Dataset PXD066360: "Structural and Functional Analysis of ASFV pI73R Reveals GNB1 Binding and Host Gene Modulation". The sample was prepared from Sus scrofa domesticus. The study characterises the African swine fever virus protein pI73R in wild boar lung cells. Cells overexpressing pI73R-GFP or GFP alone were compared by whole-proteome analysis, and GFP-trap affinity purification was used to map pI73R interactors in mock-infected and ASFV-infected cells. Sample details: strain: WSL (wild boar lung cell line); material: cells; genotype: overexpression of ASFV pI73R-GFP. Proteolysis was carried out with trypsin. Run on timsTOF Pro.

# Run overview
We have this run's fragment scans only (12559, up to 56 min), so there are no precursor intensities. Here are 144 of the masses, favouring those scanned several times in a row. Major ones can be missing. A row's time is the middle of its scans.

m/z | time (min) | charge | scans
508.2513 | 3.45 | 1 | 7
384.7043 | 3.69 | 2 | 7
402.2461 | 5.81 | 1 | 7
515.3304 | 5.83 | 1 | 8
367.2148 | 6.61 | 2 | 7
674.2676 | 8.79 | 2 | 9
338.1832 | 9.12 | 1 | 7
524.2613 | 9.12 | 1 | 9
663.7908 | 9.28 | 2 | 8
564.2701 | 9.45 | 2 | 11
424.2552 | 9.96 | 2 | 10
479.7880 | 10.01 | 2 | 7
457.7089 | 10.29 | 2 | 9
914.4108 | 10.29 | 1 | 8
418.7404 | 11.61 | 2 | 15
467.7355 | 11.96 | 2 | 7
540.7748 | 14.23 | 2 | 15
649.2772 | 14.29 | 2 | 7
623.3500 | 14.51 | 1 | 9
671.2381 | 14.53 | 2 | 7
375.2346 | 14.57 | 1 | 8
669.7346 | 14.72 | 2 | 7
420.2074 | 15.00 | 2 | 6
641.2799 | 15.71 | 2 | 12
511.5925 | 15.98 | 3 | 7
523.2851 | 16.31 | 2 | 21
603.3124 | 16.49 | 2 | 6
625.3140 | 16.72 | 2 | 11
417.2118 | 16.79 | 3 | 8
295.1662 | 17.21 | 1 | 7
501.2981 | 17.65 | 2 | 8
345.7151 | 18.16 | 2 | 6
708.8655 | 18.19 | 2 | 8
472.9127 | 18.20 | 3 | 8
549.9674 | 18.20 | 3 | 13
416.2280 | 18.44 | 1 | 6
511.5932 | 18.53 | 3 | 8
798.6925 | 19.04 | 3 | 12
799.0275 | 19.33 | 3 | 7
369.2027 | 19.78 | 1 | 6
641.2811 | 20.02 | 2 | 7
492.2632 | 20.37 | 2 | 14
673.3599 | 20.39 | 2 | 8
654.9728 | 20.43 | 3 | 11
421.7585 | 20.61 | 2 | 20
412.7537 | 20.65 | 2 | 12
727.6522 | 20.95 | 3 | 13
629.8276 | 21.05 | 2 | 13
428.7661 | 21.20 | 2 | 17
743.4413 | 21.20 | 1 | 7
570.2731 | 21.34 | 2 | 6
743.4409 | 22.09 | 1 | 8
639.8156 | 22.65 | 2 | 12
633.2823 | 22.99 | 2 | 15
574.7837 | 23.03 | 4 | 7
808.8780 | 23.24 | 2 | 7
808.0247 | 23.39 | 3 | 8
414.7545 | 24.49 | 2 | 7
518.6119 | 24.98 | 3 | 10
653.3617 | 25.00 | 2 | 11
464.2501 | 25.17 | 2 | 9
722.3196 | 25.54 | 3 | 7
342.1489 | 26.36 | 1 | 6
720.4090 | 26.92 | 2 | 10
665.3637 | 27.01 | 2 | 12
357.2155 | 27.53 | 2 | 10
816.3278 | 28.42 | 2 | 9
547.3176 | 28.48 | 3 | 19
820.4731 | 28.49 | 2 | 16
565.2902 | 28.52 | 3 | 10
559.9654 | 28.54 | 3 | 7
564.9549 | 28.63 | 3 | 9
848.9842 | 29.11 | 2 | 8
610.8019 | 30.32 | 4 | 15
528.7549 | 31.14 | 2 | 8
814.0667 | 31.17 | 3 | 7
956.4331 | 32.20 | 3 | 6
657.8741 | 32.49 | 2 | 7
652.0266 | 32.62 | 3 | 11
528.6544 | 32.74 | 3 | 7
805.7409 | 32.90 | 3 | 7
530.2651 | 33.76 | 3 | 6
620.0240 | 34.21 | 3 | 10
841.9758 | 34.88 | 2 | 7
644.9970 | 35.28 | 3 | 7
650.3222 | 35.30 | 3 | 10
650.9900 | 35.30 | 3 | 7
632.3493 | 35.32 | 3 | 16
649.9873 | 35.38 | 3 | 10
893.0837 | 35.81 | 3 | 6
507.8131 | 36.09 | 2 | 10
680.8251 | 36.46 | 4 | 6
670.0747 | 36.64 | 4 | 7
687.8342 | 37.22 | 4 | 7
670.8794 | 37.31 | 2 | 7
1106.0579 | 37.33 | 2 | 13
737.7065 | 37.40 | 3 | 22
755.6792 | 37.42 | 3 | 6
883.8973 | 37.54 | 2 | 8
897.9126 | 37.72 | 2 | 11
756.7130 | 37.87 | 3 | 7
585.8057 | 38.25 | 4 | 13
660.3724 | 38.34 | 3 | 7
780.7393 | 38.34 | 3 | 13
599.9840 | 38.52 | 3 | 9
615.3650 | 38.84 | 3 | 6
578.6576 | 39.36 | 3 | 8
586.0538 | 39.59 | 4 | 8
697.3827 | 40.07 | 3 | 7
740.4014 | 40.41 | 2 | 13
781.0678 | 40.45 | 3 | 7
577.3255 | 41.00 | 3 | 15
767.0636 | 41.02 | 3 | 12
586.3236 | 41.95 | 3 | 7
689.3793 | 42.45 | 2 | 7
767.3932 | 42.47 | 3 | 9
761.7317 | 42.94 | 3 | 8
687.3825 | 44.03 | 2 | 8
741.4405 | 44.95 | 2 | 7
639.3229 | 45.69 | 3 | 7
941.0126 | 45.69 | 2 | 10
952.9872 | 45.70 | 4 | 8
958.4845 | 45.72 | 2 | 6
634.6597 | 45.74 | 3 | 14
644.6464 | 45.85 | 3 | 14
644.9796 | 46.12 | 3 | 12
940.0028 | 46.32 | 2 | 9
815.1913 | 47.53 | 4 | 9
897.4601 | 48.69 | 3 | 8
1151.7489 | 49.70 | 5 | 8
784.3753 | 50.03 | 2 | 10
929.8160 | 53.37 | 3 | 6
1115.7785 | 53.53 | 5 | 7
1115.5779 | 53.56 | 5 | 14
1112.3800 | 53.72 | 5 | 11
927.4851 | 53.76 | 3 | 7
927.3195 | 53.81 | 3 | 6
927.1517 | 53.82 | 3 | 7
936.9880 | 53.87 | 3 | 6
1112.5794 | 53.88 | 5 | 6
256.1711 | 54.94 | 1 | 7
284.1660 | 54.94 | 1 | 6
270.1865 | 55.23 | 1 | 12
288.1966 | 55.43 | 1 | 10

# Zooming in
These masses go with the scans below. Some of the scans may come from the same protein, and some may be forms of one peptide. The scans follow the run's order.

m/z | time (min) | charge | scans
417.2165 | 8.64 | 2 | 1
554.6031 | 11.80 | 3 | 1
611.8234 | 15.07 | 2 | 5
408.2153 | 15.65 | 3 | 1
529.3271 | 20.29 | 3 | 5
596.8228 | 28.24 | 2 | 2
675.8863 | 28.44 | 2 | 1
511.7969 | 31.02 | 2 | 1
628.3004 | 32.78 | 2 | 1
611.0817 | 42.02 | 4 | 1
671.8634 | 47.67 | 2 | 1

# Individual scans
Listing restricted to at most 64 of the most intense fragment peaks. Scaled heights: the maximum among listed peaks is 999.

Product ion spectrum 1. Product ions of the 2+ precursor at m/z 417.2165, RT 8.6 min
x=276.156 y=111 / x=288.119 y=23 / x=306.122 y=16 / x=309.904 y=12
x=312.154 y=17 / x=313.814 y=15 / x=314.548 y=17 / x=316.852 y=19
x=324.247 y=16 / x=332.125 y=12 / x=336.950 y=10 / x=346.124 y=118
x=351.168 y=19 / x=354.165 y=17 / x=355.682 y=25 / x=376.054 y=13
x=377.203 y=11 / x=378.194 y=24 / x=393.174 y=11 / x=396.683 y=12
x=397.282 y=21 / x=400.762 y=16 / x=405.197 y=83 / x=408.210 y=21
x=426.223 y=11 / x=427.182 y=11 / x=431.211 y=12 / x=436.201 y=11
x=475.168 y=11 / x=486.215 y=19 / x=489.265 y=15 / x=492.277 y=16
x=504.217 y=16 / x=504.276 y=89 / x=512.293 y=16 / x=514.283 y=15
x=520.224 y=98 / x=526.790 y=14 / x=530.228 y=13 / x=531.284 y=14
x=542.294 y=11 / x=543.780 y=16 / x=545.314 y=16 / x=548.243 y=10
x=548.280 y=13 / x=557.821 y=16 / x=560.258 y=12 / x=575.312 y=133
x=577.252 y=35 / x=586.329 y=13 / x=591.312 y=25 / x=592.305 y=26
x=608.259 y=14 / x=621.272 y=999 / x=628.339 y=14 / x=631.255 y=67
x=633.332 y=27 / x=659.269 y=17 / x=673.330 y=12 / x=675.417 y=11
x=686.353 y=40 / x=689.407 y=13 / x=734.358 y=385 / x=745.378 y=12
Labelled peaks: y_2 +EK = 276.156; y_3 +E = 405.197; y_4 +D = 520.224; y_5 +T = 621.272; y_6 +I = 734.358; parent-H2O^2+ = 408.210; internal-TDE = 346.124; internal-TDEE = 475.168
Candidate: VITDEEK
How sure: confident, 98%

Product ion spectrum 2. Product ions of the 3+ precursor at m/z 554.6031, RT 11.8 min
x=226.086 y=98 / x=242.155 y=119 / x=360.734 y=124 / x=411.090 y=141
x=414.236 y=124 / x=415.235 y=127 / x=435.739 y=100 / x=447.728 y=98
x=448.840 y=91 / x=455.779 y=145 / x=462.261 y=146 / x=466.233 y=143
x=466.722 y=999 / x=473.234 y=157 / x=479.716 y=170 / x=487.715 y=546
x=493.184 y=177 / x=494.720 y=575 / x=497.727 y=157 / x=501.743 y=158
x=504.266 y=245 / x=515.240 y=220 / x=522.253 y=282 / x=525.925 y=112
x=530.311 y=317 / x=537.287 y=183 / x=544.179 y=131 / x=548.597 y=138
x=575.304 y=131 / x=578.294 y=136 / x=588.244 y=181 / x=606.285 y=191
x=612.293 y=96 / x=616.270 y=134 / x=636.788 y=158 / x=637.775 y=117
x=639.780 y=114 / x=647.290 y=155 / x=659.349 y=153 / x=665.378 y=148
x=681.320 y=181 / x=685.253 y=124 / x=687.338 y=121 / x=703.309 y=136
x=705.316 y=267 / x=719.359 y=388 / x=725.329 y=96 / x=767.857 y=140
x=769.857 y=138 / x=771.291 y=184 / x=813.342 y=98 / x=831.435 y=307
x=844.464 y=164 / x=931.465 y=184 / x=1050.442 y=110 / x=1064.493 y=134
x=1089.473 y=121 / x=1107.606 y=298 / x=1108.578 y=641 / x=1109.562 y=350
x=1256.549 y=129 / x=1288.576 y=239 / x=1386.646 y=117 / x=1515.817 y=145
Labelled peaks: none
Candidate: no peptide assigned

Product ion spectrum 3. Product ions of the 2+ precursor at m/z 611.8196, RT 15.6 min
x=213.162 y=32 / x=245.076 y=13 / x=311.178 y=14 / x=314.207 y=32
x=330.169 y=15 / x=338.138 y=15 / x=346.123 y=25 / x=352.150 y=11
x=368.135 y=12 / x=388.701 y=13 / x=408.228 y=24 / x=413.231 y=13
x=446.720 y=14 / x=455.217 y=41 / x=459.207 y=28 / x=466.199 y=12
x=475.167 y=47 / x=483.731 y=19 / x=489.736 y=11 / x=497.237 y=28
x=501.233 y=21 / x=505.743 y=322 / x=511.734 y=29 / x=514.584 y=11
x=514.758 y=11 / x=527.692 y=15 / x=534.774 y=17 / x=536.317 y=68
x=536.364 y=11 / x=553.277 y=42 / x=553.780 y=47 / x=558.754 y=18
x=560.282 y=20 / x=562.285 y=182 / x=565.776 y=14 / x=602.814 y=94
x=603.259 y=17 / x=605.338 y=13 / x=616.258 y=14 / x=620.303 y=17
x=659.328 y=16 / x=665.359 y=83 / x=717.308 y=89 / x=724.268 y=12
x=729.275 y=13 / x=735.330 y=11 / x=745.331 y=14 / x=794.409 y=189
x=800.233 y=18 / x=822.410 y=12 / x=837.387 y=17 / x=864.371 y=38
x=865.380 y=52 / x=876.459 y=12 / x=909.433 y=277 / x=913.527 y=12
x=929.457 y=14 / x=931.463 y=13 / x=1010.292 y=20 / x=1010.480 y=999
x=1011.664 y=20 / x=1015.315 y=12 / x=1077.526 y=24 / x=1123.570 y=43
Compared with scan 1, the neutral mass is about 389.21 Da heavier. Shifted by that mass: scan 1's y_2 to 665.359 (y_5 here), y_3 to 794.409 (y_6 here), y_4 to 909.433 (y_7 here), y_5 to 1010.480 (y_8 here), y_6 to 1123.570 (y_9 here).
Labelled peaks: y_3 +NFK = 408.228; y_4 +K = 536.317; y_5 +E = 665.359; y_6 +E = 794.409; y_7 +D = 909.433; y_7^2+ = 455.217; y_8 +T = 1010.480; y_8^2+ = 505.743; y_9 +I = 1123.570; y_9^2+ = 562.285; b_2 +VI = 213.162; b_3 +T = 314.207; b_8 = 929.457; y_6-H2O^2+ = 388.701; y_8-NH3^2+ = 497.237; y_9-H2O^2+ = 553.277; y_9-NH3^2+ = 553.780; parent-H2O^2+ = 602.814; internal-DE = 245.076; internal-ITD = 330.169; internal-TDE = 346.123; internal-ITDE = 459.207; internal-TDEE = 475.167; internal-EEKN = 501.233
Candidate: VITDEEKNFK
How sure: confident, 99%

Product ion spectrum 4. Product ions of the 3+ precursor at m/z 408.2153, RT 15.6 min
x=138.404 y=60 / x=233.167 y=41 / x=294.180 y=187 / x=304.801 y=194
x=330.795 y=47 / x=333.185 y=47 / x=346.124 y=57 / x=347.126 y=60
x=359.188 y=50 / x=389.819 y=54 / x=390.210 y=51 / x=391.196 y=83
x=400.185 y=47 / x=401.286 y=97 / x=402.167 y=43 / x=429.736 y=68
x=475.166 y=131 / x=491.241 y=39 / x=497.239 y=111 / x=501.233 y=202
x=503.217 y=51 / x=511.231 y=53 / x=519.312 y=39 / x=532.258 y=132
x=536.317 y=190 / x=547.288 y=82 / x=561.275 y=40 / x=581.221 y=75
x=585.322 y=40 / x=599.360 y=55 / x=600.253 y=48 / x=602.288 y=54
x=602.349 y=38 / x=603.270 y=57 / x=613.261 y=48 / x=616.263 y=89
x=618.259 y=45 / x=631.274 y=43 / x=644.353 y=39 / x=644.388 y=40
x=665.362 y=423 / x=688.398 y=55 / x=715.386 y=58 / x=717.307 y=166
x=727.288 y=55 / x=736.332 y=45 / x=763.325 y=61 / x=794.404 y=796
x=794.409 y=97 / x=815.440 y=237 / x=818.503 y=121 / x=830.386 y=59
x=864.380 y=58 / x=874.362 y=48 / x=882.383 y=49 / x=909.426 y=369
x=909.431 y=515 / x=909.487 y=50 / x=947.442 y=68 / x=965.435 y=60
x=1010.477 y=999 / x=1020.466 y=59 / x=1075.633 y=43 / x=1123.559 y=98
Same neutral mass as scan 3, in a different charge state and at about the same time. Shared peaks include scan 3's y_4, y_5, y_6, y_7, y_8 and y_9.
Labelled peaks: y_2 +FK = 294.180; y_4 +KN = 536.317; y_5 +E = 665.362; y_5^2+ = 333.185; y_6 +E = 794.404; y_7 +D = 909.431; y_8 +T = 1010.477; y_9 +I = 1123.559; y_3-H2O = 390.210; y_3-NH3 = 391.196; internal-TDE = 346.124; internal-TDEE = 475.166; internal-EEKN = 501.233
Candidate: VITDEEKNFK
How sure: confident, 99%

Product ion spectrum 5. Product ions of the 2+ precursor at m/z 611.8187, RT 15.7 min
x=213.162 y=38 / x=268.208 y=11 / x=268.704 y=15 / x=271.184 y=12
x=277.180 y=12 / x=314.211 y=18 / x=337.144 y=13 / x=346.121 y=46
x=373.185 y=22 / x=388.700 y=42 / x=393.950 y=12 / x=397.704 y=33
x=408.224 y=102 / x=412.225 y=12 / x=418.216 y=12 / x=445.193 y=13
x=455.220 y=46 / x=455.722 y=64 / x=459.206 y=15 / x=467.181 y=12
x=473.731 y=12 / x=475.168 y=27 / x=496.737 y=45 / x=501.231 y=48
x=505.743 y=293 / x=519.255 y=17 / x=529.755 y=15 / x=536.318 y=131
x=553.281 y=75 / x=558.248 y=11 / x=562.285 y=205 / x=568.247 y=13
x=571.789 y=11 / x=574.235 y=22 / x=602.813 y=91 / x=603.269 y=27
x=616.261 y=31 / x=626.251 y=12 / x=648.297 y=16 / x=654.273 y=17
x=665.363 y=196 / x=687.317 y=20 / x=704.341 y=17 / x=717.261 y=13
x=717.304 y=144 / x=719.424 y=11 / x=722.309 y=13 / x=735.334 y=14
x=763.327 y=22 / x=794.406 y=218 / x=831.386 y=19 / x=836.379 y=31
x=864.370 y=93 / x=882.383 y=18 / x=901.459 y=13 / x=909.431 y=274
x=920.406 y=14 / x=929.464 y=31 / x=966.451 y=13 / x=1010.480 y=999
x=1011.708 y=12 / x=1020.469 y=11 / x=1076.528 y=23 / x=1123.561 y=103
Same neutral mass as scan 4, at another charge and at about the same time. Shared peaks include scan 4's y_4, y_5, y_6, y_7, y_8 and y_9.
Labelled peaks: y_3 +NFK = 408.224; y_4 +K = 536.318; y_5 +E = 665.363; y_6 +E = 794.406; y_6^2+ = 397.704; y_7 +D = 909.431; y_7^2+ = 455.220; y_8 +T = 1010.480; y_8^2+ = 505.743; y_9 +I = 1123.561; y_9^2+ = 562.285; b_2 +VI = 213.162; b_3 +T = 314.211; b_6 +DEE = 687.317; b_8 +KN = 929.464; b_9 +F = 1076.528; y_6-H2O^2+ = 388.700; y_8-H2O^2+ = 496.737; y_9-H2O^2+ = 553.281; b_9-H2O^2+ = 529.755; a_8 = 901.459; parent-H2O^2+ = 602.813; internal-ITDE = 459.206; internal-TDEE = 475.168; internal-EEKN = 501.231; internal-EKNF = 519.255
Candidate: VITDEEKNFK
How sure: confident, 99%

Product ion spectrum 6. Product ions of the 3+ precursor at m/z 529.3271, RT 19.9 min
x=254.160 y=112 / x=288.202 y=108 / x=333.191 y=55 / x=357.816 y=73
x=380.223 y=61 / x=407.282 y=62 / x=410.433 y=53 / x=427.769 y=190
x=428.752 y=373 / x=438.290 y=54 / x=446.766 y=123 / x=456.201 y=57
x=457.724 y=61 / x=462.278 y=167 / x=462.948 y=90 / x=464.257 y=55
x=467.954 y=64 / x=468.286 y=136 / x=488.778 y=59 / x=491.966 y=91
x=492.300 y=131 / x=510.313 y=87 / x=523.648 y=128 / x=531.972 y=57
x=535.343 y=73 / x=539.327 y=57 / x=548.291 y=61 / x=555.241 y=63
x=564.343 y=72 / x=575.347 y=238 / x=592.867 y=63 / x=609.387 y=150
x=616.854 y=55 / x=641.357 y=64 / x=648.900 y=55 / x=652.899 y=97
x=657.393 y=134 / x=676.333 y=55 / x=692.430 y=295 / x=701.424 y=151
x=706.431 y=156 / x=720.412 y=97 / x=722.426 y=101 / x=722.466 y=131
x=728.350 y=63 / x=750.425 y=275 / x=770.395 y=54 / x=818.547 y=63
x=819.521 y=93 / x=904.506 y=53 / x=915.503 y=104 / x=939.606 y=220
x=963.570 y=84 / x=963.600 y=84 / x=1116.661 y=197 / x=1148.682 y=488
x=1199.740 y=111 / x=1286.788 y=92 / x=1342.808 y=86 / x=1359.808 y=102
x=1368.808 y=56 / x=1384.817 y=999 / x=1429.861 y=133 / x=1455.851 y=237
Labelled peaks: y_11 = 1148.682; y_12^2+ +R = 652.899; y_13^2+ +P = 701.424; y_13^3+ = 467.954; b_8 = 750.425; b_11 +PLR = 1116.661; b_14^2+ +PVV = 706.431; y_5-NH3 = 609.387; y_6-NH3 = 722.466; y_7-NH3 = 819.521; y_9-NH3 = 963.570; y_12-H2O = 1286.788; y_13-NH3 = 1384.817; y_14-NH3 = 1455.851; a_8 = 722.426; parent-NH3^3+ = 523.648; internal-PR = 254.160
Candidate: IAPRPASGPLRPVVR
How sure: confident, 99%

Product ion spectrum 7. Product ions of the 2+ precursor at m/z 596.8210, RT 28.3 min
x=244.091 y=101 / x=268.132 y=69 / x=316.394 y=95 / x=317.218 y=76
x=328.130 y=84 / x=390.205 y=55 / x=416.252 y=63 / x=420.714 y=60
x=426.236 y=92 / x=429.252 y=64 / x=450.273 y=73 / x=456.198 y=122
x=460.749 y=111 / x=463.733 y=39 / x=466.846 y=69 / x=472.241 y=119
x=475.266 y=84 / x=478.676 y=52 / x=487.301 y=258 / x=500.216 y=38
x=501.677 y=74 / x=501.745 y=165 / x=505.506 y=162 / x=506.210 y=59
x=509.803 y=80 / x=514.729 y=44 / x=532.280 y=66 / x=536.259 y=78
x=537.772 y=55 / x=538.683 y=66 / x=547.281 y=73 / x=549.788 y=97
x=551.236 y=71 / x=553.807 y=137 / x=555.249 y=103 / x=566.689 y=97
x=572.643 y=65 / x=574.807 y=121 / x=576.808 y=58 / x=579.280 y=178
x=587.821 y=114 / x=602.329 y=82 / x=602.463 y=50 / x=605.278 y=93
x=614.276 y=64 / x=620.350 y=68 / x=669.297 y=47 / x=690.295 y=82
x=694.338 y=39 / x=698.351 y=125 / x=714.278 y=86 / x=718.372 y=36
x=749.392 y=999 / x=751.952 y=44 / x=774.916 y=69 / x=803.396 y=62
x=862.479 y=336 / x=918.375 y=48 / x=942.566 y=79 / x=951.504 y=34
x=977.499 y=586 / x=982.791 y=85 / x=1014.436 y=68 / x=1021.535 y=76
Labelled peaks: y_4 = 487.301; y_5 +D = 602.329; y_6 +F = 749.392; y_7 +I = 862.479; y_8 +D = 977.499; b_4-H2O = 426.236; parent-H2O^2+ = 587.821
Candidate: SKDIFDQLAR
How sure: confident, 99%

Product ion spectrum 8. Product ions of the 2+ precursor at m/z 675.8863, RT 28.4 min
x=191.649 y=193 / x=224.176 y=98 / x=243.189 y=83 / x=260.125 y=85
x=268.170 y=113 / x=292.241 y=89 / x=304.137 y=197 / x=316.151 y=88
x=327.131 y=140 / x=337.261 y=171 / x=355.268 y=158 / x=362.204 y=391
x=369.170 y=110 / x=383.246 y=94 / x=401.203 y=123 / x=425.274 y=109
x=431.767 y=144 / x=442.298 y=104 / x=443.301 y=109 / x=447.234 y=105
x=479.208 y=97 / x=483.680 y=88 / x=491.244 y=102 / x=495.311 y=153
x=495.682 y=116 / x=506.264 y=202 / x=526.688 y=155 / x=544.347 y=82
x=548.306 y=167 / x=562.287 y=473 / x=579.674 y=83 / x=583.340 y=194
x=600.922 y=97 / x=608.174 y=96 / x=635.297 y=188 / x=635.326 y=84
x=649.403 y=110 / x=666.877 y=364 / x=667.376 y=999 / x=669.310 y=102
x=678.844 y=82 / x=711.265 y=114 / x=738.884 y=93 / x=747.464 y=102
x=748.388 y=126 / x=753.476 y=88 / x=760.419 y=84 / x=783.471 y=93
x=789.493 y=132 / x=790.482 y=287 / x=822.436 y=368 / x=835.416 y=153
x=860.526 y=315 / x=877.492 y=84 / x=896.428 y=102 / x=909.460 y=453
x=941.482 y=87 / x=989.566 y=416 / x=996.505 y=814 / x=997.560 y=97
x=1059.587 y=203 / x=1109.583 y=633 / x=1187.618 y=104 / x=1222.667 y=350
Labelled peaks: y_3 +SQK = 362.204; y_4 +E = 491.244; y_5 +A = 562.287; y_7 +FL = 822.436; y_8 +S = 909.460; y_9 +S = 996.505; y_10 +L = 1109.583; y_11 +L = 1222.667; b_3 +KLL = 355.268; b_4 +S = 442.298; b_7 +SFL = 789.493; b_8 +A = 860.526; b_9 +E = 989.566; b_2-H2O = 224.176; b_3-H2O = 337.261; b_4-NH3 = 425.274; b_10-NH3 = 1059.587; b_11-NH3 = 1187.618; parent-H2O^2+ = 666.877; parent-NH3^2+ = 667.376; internal-LAES = 401.203
Candidate: KLLSSFLAESQK
How sure: confident, 99%

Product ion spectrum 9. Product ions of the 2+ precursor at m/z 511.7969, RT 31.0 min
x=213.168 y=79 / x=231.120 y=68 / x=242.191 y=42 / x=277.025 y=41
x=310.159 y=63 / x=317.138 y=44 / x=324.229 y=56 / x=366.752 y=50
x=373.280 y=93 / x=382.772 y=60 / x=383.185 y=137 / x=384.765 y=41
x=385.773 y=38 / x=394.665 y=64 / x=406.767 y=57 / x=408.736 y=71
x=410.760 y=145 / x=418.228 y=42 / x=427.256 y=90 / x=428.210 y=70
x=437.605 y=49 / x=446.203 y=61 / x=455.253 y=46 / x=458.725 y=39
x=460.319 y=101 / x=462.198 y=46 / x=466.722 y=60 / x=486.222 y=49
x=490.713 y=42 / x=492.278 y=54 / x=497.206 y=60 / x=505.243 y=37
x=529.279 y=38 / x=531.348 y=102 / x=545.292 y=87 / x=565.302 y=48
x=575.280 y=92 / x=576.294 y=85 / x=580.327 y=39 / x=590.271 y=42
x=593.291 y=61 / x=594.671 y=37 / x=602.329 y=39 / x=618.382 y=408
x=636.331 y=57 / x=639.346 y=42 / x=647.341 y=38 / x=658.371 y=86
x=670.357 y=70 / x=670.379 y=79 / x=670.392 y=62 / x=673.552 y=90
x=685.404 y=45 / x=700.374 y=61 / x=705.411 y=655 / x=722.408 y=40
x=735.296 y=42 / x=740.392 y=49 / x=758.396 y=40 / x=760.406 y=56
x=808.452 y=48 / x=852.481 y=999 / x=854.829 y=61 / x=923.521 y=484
Labelled peaks: y_3 +LLK = 373.280; y_4 +S = 460.319; y_5 +A = 531.348; y_6 +S = 618.382; y_7 +S = 705.411; y_8 +F = 852.481; y_9 +A = 923.521; y_8-NH3^2+ = 418.228
Candidate: VAFSSASLLK
How sure: confident, 99%

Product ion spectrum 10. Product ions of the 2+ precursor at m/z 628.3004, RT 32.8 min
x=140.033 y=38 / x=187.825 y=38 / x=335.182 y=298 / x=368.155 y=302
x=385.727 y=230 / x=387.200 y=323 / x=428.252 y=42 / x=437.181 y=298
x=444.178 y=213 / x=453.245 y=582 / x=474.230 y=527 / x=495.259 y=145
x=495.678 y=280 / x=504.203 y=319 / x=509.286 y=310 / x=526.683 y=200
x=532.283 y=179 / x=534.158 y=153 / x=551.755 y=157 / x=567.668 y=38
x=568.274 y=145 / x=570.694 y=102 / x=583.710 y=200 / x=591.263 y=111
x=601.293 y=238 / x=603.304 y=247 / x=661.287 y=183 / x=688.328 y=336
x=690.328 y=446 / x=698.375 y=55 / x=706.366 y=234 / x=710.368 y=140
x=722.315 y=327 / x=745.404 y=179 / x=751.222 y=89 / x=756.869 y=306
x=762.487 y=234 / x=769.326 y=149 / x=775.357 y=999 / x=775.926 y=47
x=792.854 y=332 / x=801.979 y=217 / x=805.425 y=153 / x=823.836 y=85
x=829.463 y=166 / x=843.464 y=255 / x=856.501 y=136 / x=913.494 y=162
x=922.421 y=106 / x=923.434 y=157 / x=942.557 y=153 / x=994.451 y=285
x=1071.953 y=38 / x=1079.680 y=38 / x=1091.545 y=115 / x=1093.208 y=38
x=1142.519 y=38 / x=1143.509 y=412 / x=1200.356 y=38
Labelled peaks: y_4 = 474.230; y_6 +VD = 688.328; y_7 +S = 775.357; y_8 +F = 922.421; y_10 +GY = 1142.519; b_5 = 568.274; b_9 = 994.451
Candidate: LGYFSVDPDSR
How sure: confident, 99%

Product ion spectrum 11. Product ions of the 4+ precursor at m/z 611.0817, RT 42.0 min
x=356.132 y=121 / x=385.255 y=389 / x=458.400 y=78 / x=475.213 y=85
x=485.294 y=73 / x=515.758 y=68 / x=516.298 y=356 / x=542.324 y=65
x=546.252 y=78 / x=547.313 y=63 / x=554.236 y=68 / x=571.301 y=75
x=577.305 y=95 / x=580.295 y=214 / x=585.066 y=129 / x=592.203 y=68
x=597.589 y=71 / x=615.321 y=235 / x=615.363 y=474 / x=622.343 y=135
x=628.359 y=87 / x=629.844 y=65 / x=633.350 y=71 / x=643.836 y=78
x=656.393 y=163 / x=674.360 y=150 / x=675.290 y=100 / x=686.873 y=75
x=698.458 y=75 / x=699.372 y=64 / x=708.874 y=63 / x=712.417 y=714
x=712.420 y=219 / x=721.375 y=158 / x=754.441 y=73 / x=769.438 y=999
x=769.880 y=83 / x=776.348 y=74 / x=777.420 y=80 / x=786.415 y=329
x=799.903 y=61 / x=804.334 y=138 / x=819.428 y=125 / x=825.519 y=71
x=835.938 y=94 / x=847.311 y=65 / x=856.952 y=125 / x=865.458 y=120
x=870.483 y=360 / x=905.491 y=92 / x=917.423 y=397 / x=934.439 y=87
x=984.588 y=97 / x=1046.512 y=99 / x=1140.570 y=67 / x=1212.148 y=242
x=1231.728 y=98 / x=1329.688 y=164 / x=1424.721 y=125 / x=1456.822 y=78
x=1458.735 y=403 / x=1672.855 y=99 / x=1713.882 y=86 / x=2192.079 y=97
Labelled peaks: y_3 +PIR = 385.255; y_4 +M = 516.298; y_5 +V = 615.363; y_6 +P = 712.417; y_7 +G = 769.438; y_8 +T = 870.483; b_5 = 475.213; b_6 +A = 546.252; b_7 +E = 675.290; b_8 +E = 804.334; b_9 +L = 917.423; b_12^2+ +KLA = 615.321; b_14 +TQ = 1458.735; b_15^2+ +L = 786.415; b_16 +T = 1672.855; b_17^2+ +G = 865.458; b_17^3+ = 577.305; y_10-H2O^2+ = 547.313; y_12-H2O^2+ = 633.350; y_14-NH3^2+ = 754.441; b_11-H2O = 1140.570; b_15-H2O^2+ = 777.420
Candidate: KGDSSAEELKLATQLTGPVMPIR
How sure: confident, 99%

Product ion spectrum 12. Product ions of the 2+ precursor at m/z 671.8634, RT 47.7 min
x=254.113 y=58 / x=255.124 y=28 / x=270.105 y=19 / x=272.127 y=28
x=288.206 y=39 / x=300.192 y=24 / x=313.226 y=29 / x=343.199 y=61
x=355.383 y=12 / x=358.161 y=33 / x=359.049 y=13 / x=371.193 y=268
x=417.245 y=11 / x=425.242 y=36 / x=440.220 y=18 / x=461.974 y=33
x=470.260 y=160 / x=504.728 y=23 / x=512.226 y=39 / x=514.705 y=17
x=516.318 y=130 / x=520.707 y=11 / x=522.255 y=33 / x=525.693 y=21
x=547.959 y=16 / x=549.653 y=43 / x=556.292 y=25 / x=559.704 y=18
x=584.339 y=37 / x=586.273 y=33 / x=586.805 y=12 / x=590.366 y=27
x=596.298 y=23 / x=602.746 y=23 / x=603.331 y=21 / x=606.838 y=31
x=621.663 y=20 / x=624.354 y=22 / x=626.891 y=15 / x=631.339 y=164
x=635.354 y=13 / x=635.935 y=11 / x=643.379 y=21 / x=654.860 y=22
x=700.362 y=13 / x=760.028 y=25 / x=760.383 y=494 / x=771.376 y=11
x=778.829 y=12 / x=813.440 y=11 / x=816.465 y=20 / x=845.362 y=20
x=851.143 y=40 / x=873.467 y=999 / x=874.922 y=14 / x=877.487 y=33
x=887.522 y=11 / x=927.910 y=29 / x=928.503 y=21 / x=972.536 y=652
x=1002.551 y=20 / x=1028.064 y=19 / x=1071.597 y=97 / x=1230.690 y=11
Labelled peaks: y_2 +LR = 288.206; y_3 +E = 417.245; y_4 +V = 516.318; y_5 +D = 631.339; y_6 +E = 760.383; y_7 +L = 873.467; y_8 +V = 972.536; y_9 +V = 1071.597; b_3 +(+42.01)-AGT = 272.127; b_4 +V = 371.193; b_5 +V = 470.260; b_3-H2O = 254.113; a_4 = 343.199; internal-TVV = 300.192; internal-LED = 358.161
Candidate: (+42.01)-AGTVVLEDVELR
How sure: confident, 99%

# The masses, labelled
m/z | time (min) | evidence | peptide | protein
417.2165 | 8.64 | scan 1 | VITDEEK | RPL13
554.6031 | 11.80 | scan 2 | not assigned | -
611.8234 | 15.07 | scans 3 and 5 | VITDEEKNFK | RPL13
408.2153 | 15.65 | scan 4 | VITDEEKNFK | RPL13
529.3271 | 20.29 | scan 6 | IAPRPASGPLRPVVR | RPL13
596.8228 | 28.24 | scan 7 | SKDIFDQLAR | MCM3
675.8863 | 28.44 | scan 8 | KLLSSFLAESQK | ACOT9
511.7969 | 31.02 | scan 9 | VAFSSASLLK | ACOT9
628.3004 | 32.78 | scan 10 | LGYFSVDPDSR | QARS1
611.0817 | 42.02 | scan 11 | KGDSSAEELKLATQLTGPVMPIR | RPL13
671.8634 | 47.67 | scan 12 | (+42.01)-AGTVVLEDVELR | MCM3

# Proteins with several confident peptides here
- Scans 1, 3, 4, 5, 6 and 11: 4 peptides of 60S ribosomal protein L13 (RPL13, A0A4X1TBV3). These scans cover residues 263-277, 353-375 and 385-394 of its 428 residues.
- Scans 7 and 12: 2 peptides of DNA replication licensing factor MCM3 (MCM3, A0A8D0TWZ4). These scans cover residues 2-13 and 292-301 of its 856 residues.
- Scans 8 and 9: 2 peptides of Acyl-CoA thioesterase 9 (ACOT9, A0A8W4FG64). These scans cover residues 84-95 and 260-269 of its 451 residues.